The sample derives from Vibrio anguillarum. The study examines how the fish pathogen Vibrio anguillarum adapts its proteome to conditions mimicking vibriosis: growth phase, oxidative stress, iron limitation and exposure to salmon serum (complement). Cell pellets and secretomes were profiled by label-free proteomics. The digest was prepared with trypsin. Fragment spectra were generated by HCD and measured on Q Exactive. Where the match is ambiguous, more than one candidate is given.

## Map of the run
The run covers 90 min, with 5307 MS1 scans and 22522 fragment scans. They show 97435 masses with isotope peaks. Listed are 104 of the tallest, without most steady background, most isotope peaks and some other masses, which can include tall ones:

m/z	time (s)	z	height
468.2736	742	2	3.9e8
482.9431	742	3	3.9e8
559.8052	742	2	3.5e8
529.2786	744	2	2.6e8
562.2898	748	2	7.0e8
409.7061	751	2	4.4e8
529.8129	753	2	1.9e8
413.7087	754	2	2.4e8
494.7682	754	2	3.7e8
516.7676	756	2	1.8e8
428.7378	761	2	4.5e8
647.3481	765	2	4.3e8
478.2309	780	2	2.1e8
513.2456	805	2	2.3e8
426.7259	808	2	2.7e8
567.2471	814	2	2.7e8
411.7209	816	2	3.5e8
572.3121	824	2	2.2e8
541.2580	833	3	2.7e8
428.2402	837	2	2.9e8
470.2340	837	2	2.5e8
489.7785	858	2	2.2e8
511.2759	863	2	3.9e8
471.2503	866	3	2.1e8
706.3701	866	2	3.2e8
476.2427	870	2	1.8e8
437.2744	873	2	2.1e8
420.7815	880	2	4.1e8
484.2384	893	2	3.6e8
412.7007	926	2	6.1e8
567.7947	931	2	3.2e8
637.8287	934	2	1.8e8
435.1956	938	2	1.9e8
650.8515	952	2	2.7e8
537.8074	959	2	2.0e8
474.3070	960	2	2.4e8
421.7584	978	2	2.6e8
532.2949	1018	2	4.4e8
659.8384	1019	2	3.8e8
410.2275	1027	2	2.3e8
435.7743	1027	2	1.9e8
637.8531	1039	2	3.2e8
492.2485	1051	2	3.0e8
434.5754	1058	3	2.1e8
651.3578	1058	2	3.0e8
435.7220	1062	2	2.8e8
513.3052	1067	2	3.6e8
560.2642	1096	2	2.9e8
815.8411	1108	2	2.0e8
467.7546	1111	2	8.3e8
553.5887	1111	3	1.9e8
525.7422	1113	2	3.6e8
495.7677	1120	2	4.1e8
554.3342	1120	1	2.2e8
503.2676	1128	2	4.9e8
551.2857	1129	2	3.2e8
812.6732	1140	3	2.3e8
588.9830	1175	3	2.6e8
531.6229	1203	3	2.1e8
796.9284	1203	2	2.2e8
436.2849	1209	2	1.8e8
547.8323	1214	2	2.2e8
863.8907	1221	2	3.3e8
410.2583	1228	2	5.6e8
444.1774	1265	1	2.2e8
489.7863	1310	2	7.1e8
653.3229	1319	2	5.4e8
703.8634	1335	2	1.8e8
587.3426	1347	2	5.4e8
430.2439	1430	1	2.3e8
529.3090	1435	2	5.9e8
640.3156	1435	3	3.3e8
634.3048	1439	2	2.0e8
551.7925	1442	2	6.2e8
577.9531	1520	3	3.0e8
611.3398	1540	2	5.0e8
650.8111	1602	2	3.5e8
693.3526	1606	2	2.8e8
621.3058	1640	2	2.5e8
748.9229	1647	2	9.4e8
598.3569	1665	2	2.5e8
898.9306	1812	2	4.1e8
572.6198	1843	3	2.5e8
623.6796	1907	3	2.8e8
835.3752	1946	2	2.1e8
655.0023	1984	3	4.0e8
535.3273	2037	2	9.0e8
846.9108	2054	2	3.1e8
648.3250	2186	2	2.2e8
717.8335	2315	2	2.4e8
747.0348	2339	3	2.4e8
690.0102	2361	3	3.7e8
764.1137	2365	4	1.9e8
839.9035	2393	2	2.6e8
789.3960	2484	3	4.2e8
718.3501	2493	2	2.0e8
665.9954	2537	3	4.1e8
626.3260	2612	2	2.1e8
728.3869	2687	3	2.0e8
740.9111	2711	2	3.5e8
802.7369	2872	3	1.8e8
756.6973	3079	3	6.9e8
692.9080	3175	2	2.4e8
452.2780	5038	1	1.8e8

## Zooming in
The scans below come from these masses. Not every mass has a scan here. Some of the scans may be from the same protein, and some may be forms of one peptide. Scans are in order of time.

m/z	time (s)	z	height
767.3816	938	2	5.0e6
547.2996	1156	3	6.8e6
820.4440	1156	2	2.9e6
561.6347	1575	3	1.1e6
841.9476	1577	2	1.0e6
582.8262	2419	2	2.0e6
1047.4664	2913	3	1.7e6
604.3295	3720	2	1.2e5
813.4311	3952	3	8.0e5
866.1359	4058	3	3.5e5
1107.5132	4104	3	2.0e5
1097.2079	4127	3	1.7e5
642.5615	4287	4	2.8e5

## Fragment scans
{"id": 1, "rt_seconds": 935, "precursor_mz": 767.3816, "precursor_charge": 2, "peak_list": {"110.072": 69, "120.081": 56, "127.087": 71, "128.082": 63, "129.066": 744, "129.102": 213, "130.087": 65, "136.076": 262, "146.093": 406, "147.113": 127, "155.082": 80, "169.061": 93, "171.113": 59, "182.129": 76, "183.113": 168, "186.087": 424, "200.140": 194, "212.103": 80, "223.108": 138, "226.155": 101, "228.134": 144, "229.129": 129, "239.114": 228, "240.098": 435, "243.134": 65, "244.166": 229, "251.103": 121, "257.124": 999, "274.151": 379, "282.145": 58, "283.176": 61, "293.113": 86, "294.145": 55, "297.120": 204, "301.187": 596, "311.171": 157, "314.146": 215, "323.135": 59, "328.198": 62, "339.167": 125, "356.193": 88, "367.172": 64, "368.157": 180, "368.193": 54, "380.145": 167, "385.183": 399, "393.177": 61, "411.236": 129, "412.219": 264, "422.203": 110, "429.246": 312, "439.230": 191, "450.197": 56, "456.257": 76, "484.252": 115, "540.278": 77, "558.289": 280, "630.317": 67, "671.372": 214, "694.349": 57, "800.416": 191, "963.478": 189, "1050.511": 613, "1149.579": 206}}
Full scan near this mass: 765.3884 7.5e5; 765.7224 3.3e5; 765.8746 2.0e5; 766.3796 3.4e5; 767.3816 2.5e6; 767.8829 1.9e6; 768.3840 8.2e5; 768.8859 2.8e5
Peptide: AGQQVSYEIEQGPK
Probability correct: 99%
Source protein: Cold shock-like protein CspD (cspD, A0A191W382)
Identified fragments: {"147.113": "y1", "244.166": "y2", "301.187": "y3", "429.246": "y4", "558.289": "y5", "671.372": "y6", "800.416": "y7", "963.478": "y8", "1050.511": "y9", "1149.579": "y10", "129.066": "b2", "257.124": "b3", "385.183": "b4", "484.252": "b5", "129.102": "y1-18", "130.087": "y1-17", "226.155": "y2-18", "283.176": "y3-18", "411.236": "y4-18", "412.219": "y4-17", "540.278": "y5-18", "630.317": "y11-18(2+)", "694.349": "y12-18(2+)", "239.114": "b3-18", "240.098": "b3-17", "367.172": "b4-18", "368.157": "b4-17", "229.129": "a3", "456.257": "a5", "127.087": "internal-GP-28", "155.082": "internal-GP", "186.087": "internal-GQ", "200.140": "internal-QV-28", "223.108": "internal-SY-28", "228.134": "internal-QV", "243.134": "internal-EI", "251.103": "internal-SY", "293.113": "internal-YE", "314.146": "internal-GQQ", "356.193": "internal-QQV", "380.145": "internal-SYE", "136.076": "immonium Y"}

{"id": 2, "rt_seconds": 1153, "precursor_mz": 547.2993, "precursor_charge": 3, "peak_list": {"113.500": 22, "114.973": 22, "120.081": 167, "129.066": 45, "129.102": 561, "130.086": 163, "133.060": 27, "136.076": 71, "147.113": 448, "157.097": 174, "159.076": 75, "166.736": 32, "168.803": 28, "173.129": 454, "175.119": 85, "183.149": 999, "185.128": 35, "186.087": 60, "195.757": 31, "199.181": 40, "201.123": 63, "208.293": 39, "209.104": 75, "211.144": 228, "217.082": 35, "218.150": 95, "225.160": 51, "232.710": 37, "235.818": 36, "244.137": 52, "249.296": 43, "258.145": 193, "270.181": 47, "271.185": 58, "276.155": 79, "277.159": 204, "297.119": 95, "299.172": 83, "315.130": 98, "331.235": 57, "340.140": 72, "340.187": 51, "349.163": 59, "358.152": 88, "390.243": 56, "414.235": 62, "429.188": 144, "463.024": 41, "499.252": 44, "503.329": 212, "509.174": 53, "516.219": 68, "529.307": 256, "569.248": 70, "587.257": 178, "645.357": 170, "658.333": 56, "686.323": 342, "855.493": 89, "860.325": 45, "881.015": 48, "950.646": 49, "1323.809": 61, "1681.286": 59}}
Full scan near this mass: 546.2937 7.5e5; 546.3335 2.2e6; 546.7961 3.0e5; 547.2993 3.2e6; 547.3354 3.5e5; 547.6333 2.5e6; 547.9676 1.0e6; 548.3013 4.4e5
Peptide: GYHASAVVPIEGQLAK
Probability correct: 99%
Source protein: Cold shock-like protein CspD (cspD, A0A191W382)
Identified fragments: {"147.113": "y1", "218.150": "y2", "331.235": "y3", "645.357": "y6", "855.493": "y8", "358.152": "b3", "429.188": "b4", "516.219": "b5", "587.257": "b6", "686.323": "b7", "129.102": "y1-18", "130.086": "y1-17", "201.123": "y2-17", "340.140": "b3-18", "569.248": "b6-18", "658.333": "a7", "258.145": "internal-SAV", "270.181": "internal-AVV", "297.119": "internal-EGQ-18", "299.172": "internal-GQL", "315.130": "internal-EGQ", "340.187": "internal-PIE", "136.076": "immonium Y"}

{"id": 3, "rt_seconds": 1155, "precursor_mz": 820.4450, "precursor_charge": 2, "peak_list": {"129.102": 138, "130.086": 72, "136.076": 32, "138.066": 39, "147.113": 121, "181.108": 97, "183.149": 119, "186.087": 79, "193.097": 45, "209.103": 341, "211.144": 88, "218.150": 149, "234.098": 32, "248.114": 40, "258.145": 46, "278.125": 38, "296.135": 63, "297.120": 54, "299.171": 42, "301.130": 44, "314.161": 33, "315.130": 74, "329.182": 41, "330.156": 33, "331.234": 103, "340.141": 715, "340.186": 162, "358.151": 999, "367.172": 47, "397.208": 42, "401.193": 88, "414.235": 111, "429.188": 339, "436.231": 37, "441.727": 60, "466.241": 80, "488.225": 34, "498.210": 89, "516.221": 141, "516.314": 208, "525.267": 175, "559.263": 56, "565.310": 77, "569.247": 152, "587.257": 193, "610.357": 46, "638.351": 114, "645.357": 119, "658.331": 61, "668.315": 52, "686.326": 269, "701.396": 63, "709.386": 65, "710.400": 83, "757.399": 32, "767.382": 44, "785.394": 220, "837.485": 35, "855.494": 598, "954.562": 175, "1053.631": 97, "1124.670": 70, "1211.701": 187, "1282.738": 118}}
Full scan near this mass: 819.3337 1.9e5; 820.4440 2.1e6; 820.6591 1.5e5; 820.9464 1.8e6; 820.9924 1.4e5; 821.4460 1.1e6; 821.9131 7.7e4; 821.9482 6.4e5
The same neutral mass as scan 2, in a different charge state and at about the same time. The peaks in common include scan 2's b5, b6, b7, y1, y2, y3, y6 and y8.
Peptide: GYHASAVVPIEGQLAK
Probability correct: 99%
Source protein: Cold shock-like protein CspD (cspD, A0A191W382)
Identified fragments: {"147.113": "y1", "218.150": "y2", "331.234": "y3", "516.314": "y5", "645.357": "y6", "855.494": "y8", "954.562": "y9", "1053.631": "y10", "1124.670": "y11", "1211.701": "y12", "1282.738": "y13", "710.400": "y14(2+)", "358.151": "b3", "429.188": "b4", "516.221": "b5", "587.257": "b6", "686.326": "b7", "785.394": "b8", "441.727": "b9(2+)", "129.102": "y1-18", "130.086": "y1-17", "837.485": "y8-18", "701.396": "y14-18(2+)", "340.141": "b3-18", "498.210": "b5-18", "569.247": "b6-18", "668.315": "b7-18", "767.382": "b8-18", "193.097": "a2", "330.156": "a3", "401.193": "a4", "488.225": "a5", "559.263": "a6", "658.331": "a7", "757.399": "a8", "181.108": "internal-HA-28", "183.149": "internal-PI-28", "186.087": "internal-GQ", "209.103": "internal-HA", "211.144": "internal-PI", "258.145": "internal-SAV", "278.125": "internal-HAS-18", "296.135": "internal-HAS", "297.120": "internal-EGQ-18", "299.171": "internal-GQL", "301.130": "internal-YH", "315.130": "internal-EGQ", "329.182": "internal-ASAV", "340.186": "internal-PIE", "367.172": "internal-HASA", "397.208": "internal-PIEG", "525.267": "internal-PIEGQ", "638.351": "internal-PIEGQL", "136.076": "immonium Y"}

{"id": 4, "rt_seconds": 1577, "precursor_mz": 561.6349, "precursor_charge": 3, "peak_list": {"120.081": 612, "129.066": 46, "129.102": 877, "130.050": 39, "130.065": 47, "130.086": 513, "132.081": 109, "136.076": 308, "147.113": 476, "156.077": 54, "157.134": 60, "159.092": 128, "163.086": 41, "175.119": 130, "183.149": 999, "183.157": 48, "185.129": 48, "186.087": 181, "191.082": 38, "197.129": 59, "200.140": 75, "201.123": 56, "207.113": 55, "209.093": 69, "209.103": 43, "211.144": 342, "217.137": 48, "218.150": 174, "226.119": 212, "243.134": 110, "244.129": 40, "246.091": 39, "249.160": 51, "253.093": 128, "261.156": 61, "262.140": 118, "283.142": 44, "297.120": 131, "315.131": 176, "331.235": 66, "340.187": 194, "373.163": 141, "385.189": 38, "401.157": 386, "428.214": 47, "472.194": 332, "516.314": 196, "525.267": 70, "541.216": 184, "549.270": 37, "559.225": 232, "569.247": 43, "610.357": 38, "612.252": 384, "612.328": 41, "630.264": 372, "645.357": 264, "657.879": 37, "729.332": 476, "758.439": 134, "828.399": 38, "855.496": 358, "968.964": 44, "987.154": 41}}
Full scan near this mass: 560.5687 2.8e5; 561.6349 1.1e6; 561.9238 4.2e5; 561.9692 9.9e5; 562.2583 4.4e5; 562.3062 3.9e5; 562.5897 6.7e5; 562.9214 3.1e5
Relative to scan 2, this peptide measures about 43.01 Da heavier. Recurring here: that scan's y1, y2, y3, y6 and y8. Shifted by that mass: scan 2's b3 to 401.157, b4 to 472.194, b5 to 559.225, b6 to 630.264, b7 to 729.332.
Peptide: (carb)-GYHASAVVPIEGQLAK
Probability correct: 90%
Source protein: Cold shock-like protein CspD (cspD, A0A191W382)
Identified fragments: {"147.113": "y1", "218.150": "y2", "331.235": "y3", "516.314": "y5", "645.357": "y6", "758.439": "y7", "855.496": "y8", "401.157": "b3", "472.194": "b4", "559.225": "b5", "630.264": "b6", "729.332": "b7", "828.399": "b8", "129.102": "y1-18", "130.086": "y1-17", "200.140": "y2-18", "201.123": "y2-17", "246.091": "b2-18", "541.216": "b5-18", "612.252": "b6-18", "373.163": "a3", "157.134": "internal-LA-28", "183.149": "internal-PI-28", "185.129": "internal-LA", "186.087": "internal-GQ", "197.129": "internal-VP", "209.103": "internal-HA", "211.144": "internal-PI", "243.134": "internal-IE", "297.120": "internal-EGQ-18", "315.131": "internal-EGQ", "340.187": "internal-PIE", "428.214": "internal-IEGQ", "525.267": "internal-PIEGQ", "136.076": "immonium Y"}

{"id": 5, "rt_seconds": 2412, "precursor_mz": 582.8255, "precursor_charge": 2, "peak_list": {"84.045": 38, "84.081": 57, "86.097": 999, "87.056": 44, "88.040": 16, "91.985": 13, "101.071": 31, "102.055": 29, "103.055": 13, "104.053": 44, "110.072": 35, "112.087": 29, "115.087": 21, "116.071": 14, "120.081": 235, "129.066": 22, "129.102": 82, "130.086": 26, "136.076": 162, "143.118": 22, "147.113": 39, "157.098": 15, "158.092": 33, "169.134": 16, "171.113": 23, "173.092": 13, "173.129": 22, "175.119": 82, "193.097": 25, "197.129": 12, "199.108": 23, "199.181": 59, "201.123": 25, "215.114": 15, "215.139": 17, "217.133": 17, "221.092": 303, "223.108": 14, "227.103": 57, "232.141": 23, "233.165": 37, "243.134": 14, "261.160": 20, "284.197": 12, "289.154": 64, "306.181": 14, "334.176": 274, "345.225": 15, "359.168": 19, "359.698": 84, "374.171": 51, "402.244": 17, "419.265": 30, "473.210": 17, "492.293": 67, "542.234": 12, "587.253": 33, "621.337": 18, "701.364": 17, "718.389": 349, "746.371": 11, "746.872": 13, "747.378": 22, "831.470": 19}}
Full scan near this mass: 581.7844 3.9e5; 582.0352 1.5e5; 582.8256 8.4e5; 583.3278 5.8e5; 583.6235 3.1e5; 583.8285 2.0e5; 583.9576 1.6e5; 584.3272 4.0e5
Peptide: YGLIPEFIGR
Probability correct: 99%
Source protein: ATP-dependent Clp protease ATP-binding subunit ClpX (clpX, A0A191W2Y6)
Identified fragments: {"175.119": "y1", "232.141": "y2", "345.225": "y3", "492.293": "y4", "621.337": "y5", "718.389": "y6", "359.698": "y6(2+)", "831.470": "y7", "221.092": "b2", "334.176": "b3", "158.092": "y1-17", "215.114": "y2-17", "701.364": "y6-17", "193.097": "a2", "306.181": "a3", "143.118": "internal-GL-28", "171.113": "internal-GL", "199.108": "internal-PE-28", "227.103": "internal-PE", "233.165": "internal-FI-28", "261.160": "internal-FI", "284.197": "internal-GLI", "374.171": "internal-PEF", "84.045": "immonium E-18", "86.097": "immonium L/I", "102.055": "immonium E", "112.087": "immonium R-17", "120.081": "immonium F", "136.076": "immonium Y"}

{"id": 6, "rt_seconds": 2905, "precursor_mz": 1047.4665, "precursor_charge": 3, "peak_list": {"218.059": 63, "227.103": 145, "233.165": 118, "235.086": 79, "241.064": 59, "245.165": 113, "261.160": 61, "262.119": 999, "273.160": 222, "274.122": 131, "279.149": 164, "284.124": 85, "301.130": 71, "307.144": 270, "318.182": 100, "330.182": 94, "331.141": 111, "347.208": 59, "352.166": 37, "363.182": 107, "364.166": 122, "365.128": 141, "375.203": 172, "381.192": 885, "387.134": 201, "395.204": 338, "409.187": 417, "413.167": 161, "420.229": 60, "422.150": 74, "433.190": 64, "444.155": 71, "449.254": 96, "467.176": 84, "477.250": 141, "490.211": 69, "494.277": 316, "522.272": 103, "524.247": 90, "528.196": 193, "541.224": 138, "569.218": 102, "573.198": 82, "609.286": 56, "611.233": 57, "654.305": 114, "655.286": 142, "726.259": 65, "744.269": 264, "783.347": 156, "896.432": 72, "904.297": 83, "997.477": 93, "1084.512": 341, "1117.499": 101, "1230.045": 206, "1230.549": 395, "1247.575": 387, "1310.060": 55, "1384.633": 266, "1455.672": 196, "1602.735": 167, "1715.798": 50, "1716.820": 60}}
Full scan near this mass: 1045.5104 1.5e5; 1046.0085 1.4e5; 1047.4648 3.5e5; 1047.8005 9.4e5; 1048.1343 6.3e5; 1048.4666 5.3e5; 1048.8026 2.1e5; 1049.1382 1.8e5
Peptide: GFGFIC(cam)PEGEDTDIFAHYSTIQMEGYR
Probability correct: 99%
Source protein: Cold shock-like protein CspD (cspD, A0A191W382)
Identified fragments: {"395.204": "y3", "524.247": "y4", "655.286": "y5", "783.347": "y6", "896.432": "y7", "997.477": "y8", "1084.512": "y9", "1247.575": "y10", "1384.633": "y11", "1455.672": "y12", "1602.735": "y13", "1230.045": "y21(2+)", "1310.060": "y22(2+)", "262.119": "b3", "409.187": "b4", "522.272": "b5", "1230.549": "y10-17", "381.192": "a4", "494.277": "a5", "227.103": "internal-PE", "233.165": "internal-FI-28", "261.160": "internal-FI", "274.122": "internal-IC(cam)", "284.124": "internal-PEG", "301.130": "internal-HY", "318.182": "internal-GFI", "352.166": "internal-FGF", "387.134": "internal-C(cam)PE", "413.167": "internal-PEGE", "444.155": "internal-C(cam)PEG", "528.196": "internal-PEGED"}

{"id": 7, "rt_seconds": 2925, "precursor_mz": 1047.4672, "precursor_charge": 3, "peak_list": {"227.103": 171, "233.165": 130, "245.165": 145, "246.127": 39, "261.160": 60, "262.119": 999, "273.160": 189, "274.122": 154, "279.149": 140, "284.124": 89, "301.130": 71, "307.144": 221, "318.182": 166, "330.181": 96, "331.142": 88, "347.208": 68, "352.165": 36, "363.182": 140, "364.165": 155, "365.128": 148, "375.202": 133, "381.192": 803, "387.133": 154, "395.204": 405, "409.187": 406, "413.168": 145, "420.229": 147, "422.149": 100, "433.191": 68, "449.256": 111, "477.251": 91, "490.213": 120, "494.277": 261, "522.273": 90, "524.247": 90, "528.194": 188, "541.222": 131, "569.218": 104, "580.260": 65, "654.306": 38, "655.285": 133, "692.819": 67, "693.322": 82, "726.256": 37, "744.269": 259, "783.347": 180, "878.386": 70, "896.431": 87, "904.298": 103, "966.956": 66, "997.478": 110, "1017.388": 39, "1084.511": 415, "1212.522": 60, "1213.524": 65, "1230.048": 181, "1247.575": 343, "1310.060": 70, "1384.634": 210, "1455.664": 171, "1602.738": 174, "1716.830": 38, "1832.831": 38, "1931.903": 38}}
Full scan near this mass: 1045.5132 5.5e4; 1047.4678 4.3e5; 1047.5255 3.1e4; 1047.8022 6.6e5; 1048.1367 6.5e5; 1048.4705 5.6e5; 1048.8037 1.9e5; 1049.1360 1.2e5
Same precursor as scan 6 and at about the same time. Recurring here: that scan's y8, y9, y10, y11, y12, y13, y21(2+) and y22(2+).
Peptide: GFGFIC(cam)PEGEDTDIFAHYSTIQMEGYR
Probability correct: 99%
Source protein: Cold shock-like protein CspD (cspD, A0A191W382)
Identified fragments: {"395.204": "y3", "524.247": "y4", "655.285": "y5", "783.347": "y6", "896.431": "y7", "997.478": "y8", "1084.511": "y9", "1247.575": "y10", "1384.634": "y11", "692.819": "y11(2+)", "1455.664": "y12", "1602.738": "y13", "1931.903": "y16", "1230.048": "y21(2+)", "1310.060": "y22(2+)", "262.119": "b3", "409.187": "b4", "522.273": "b5", "381.192": "a4", "494.277": "a5", "227.103": "internal-PE", "233.165": "internal-FI-28", "246.127": "internal-IC(cam)-28", "261.160": "internal-FI", "274.122": "internal-IC(cam)", "284.124": "internal-PEG", "301.130": "internal-HY", "318.182": "internal-GFI", "352.165": "internal-FGF", "387.133": "internal-C(cam)PE", "413.168": "internal-PEGE", "528.194": "internal-PEGED", "693.322": "y11(2+)+i"}

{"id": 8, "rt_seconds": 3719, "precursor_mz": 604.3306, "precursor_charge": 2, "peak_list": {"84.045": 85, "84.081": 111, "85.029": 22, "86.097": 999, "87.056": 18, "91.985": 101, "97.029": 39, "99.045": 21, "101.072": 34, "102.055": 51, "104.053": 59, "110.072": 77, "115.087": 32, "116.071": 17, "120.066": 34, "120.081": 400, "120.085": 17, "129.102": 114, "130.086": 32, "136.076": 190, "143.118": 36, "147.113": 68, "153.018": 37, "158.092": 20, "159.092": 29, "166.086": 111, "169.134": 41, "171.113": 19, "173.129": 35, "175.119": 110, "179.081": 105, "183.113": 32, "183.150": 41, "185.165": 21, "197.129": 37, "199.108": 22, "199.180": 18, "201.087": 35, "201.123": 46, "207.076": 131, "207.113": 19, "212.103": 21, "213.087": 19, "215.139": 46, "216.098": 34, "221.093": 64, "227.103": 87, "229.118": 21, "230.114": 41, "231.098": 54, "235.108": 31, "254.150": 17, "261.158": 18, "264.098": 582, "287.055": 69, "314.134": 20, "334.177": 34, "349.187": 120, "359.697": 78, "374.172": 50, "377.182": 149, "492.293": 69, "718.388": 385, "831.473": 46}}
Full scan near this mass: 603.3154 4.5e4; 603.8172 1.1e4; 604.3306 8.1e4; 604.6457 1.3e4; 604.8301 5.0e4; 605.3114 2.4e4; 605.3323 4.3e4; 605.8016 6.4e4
Against scan 5, this peptide measures about 43.01 Da heavier. Shared peaks include scan 5's y1, y4, y6, y6(2+) and y7. Moved by the same mass: scan 5's b2 to 264.098, b3 to 377.182.
Peptide: (carb)-YGLIPEFIGR
Probability correct: 90%
Source protein: ATP-dependent Clp protease ATP-binding subunit ClpX (clpX, A0A191W2Y6)
Identified fragments: {"175.119": "y1", "492.293": "y4", "718.388": "y6", "359.697": "y6(2+)", "831.473": "y7", "207.076": "b1", "264.098": "b2", "377.182": "b3", "158.092": "y1-17", "179.081": "a1", "349.187": "a3", "143.118": "internal-GL-28", "171.113": "internal-GL", "199.108": "internal-PE-28", "227.103": "internal-PE", "261.158": "internal-FI", "374.172": "internal-PEF", "84.045": "immonium E-18", "86.097": "immonium L/I", "102.055": "immonium E", "120.081": "immonium F", "136.076": "immonium Y"}

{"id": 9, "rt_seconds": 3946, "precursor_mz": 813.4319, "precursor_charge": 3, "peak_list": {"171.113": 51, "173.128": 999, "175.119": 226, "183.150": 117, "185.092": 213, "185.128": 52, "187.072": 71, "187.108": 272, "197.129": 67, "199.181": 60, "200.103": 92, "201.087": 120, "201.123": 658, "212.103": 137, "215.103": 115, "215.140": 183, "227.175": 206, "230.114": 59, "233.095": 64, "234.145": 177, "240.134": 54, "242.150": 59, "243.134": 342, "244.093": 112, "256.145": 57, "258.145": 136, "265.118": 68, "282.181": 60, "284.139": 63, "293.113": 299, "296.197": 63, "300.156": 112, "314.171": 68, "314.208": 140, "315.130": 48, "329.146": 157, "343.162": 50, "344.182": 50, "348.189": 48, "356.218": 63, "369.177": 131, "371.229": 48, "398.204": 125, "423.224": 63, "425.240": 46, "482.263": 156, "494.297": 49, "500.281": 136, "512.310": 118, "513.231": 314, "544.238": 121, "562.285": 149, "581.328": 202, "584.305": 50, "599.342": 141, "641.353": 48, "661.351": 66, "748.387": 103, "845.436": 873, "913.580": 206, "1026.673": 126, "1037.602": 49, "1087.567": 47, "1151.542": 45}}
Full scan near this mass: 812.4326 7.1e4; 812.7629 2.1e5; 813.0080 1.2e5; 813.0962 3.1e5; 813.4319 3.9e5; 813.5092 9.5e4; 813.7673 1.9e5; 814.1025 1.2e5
Peptide: SILEGVLLETMYELPSVNDVSK with an M+2 precursor
Probability correct: 90%
Source protein: ATP-dependent Clp protease ATP-binding subunit ClpX (clpX, A0A191W2Y6)
Identified fragments: {"234.145": "y2", "562.285": "y5", "661.351": "y6", "748.387": "y7", "845.436": "y8", "423.224": "y8(2+)", "1087.567": "y10", "201.123": "b2", "314.208": "b3", "599.342": "b6", "296.197": "b3-18", "425.240": "b4-18", "482.263": "b5-18", "581.328": "b6-18", "173.128": "a2", "185.092": "internal-PS", "187.072": "internal-EG", "187.108": "internal-SV", "199.181": "internal-IL-28", "215.103": "internal-DV", "215.140": "internal-LE-28", "227.175": "internal-IL", "233.095": "internal-TM", "243.134": "internal-LE", "265.118": "internal-YE-28", "293.113": "internal-YE", "300.156": "internal-LEG", "329.146": "internal-VND", "344.182": "internal-LET", "356.218": "internal-ILE", "398.204": "internal-PSVN", "513.231": "internal-PSVND"}

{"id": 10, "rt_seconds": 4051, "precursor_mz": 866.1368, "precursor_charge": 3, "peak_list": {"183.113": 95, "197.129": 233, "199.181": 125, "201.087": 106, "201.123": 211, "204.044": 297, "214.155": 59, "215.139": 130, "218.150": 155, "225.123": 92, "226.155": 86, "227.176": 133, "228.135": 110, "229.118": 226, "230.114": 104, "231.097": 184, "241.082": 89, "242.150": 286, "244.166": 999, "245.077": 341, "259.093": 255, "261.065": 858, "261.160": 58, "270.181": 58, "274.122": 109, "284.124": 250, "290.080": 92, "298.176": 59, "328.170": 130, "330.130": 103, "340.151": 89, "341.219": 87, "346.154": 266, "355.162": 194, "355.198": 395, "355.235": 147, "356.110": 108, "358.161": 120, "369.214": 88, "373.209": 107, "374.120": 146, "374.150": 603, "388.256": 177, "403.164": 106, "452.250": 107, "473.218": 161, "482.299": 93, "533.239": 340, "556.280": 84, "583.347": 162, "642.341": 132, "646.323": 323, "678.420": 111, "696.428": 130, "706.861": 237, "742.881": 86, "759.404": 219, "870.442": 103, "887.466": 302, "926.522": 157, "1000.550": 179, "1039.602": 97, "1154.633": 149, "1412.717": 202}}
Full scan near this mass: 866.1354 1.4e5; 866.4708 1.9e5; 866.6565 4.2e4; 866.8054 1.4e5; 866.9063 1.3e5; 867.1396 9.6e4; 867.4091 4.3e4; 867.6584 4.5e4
Peptide: LPVTATLTELDEEALIQILC(cam)EPK
Probability correct: 99%
Source protein: ATP-dependent Clp protease ATP-binding subunit ClpX (clpX, A0A191W2Y6)
Identified fragments: {"244.166": "y2", "373.209": "y3", "533.239": "y4", "646.323": "y5", "759.404": "y6", "887.466": "y7", "1000.550": "y8", "482.299": "b5", "583.347": "b6", "696.428": "b7", "926.522": "b9", "1039.602": "b10", "1154.633": "b11", "1412.717": "b13", "226.155": "y2-18", "355.198": "y3-18", "870.442": "y7-17", "678.420": "b7-18", "298.176": "internal-PVT", "330.130": "internal-EEA", "340.151": "internal-ELD-18", "355.235": "internal-LIQ", "356.110": "internal-DEE-18", "358.161": "internal-ELD", "369.214": "internal-PVTA", "374.120": "internal-DEE", "403.164": "internal-LC(cam)E"}

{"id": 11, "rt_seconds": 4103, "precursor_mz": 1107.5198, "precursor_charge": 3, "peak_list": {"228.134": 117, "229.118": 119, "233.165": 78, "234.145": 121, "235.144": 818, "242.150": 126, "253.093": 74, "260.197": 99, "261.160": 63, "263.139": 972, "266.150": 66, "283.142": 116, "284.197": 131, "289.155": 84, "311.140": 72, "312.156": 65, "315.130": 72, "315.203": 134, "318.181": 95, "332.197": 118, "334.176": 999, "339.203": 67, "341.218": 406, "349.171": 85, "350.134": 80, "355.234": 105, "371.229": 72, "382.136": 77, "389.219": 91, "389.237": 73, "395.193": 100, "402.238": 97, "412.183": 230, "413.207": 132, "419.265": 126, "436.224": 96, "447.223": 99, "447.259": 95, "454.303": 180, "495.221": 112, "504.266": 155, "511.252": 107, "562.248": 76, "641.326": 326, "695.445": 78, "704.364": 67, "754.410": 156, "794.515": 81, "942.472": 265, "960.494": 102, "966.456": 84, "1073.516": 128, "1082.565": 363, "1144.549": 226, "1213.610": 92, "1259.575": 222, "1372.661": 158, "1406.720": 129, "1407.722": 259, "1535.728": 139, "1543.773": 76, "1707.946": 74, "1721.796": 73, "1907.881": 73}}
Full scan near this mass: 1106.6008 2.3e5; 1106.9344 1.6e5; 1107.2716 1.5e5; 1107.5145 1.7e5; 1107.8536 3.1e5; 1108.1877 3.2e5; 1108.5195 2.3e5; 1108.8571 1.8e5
Peptide: YVALFGLGDQEGYGEWYLDAMGMLHDELK
Probability correct: 99%
Source protein: Flavodoxin (fldB, A0ABD4QZG6)
Identified fragments: {"260.197": "y2", "389.237": "y3", "504.266": "y4", "641.326": "y5", "754.410": "y6", "942.472": "y8", "1073.516": "y9", "1144.549": "y10", "1259.575": "y11", "1372.661": "y12", "1535.728": "y13", "1721.796": "y14", "1907.881": "y16", "263.139": "b2", "334.176": "b3", "447.259": "b4", "371.229": "y3-18", "235.144": "a2", "419.265": "a4", "228.134": "internal-GLG", "229.118": "internal-LD", "233.165": "internal-LF-28", "253.093": "internal-HD", "261.160": "internal-LF", "284.197": "internal-VAL", "315.130": "internal-QEG", "318.181": "internal-LFG", "332.197": "internal-ALF", "350.134": "internal-EGY", "382.136": "internal-HDE", "389.219": "internal-ALFG", "495.221": "internal-LHDE"}

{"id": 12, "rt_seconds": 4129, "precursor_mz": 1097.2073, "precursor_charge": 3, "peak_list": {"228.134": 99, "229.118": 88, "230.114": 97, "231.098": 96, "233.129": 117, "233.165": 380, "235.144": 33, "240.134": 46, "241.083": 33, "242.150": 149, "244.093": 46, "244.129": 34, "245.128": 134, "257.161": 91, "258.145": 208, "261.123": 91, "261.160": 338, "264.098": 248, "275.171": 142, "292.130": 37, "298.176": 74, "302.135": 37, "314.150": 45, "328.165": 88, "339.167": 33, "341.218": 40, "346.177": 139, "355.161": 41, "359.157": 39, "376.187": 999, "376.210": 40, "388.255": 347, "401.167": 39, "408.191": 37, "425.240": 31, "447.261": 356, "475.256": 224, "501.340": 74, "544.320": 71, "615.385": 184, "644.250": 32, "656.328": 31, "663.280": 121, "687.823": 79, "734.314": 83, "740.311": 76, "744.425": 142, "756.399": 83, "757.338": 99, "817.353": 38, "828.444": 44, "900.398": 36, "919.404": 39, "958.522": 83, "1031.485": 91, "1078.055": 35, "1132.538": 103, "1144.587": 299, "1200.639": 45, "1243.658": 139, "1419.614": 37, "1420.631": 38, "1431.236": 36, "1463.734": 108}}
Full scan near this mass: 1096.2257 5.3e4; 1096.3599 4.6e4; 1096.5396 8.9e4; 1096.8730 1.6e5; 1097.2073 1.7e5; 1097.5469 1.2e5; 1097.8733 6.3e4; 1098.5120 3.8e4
Peptide: FLDVPFTMADATTLTEAGYVGEDVENIIQK with an M+2 precursor
Probability correct: 90%
Source protein: ATP-dependent Clp protease ATP-binding subunit ClpX (clpX, A0A191W2Y6)
Identified fragments: {"275.171": "y2", "388.255": "y3", "501.340": "y4", "615.385": "y5", "744.425": "y6", "958.522": "y8", "1144.587": "y10", "1243.658": "y11", "1463.734": "y13", "261.160": "b2", "376.187": "b3", "475.256": "b4", "257.161": "y2-18", "258.145": "y2-17", "233.165": "a2", "447.261": "a4", "228.134": "internal-NI", "229.118": "internal-LD", "231.098": "internal-TE", "242.150": "internal-IQ", "244.093": "internal-EN", "245.128": "internal-PF", "292.130": "internal-AGY", "302.135": "internal-TEA", "328.165": "internal-PFT-18", "341.218": "internal-NII", "346.177": "internal-PFT", "359.157": "internal-ADAT", "401.167": "internal-VGED", "425.240": "internal-LDVP", "663.280": "internal-PFTMAD"}

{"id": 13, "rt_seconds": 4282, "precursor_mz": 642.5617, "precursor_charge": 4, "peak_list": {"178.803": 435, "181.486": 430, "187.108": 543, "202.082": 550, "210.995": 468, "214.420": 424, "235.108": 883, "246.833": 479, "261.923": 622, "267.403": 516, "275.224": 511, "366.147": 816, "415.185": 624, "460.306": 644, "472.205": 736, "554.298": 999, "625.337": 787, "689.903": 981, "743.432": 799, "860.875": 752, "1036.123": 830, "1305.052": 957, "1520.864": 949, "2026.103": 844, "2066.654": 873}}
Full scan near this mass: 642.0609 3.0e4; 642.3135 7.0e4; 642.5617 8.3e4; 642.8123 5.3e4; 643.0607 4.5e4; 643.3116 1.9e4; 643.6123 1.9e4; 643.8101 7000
Peptide: no peptide assigned

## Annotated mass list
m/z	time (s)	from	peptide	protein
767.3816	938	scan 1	AGQQVSYEIEQGPK	cspD
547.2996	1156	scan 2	GYHASAVVPIEGQLAK	cspD
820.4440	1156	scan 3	GYHASAVVPIEGQLAK	cspD
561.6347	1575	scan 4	(carb)-GYHASAVVPIEGQLAK	cspD
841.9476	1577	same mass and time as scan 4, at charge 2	(carb)-GYHASAVVPIEGQLAK	cspD
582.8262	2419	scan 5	YGLIPEFIGR	clpX
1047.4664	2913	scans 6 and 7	GFGFIC(cam)PEGEDTDIFAHYSTIQMEGYR	cspD
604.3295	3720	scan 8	(carb)-YGLIPEFIGR	clpX
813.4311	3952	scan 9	SILEGVLLETMYELPSVNDVSK with an M+2 precursor	clpX
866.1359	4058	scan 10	LPVTATLTELDEEALIQILC(cam)EPK	clpX
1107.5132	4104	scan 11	YVALFGLGDQEGYGEWYLDAMGMLHDELK	fldB
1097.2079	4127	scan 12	FLDVPFTMADATTLTEAGYVGEDVENIIQK with an M+2 precursor	clpX
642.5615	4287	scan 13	no label	-

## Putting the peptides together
- Scans 1, 2, 3, 4, 6 and 7: 3 peptides of Cold shock-like protein CspD (cspD, A0A191W382). These scans cover residues 14-40 and 44-73 of its 73 residues.
- Scans 5, 8, 9, 10 and 12: 4 peptides of ATP-dependent Clp protease ATP-binding subunit ClpX (clpX, A0A191W2Y6). These scans cover residues 137-166, 300-332 and 376-397 of its 426 residues.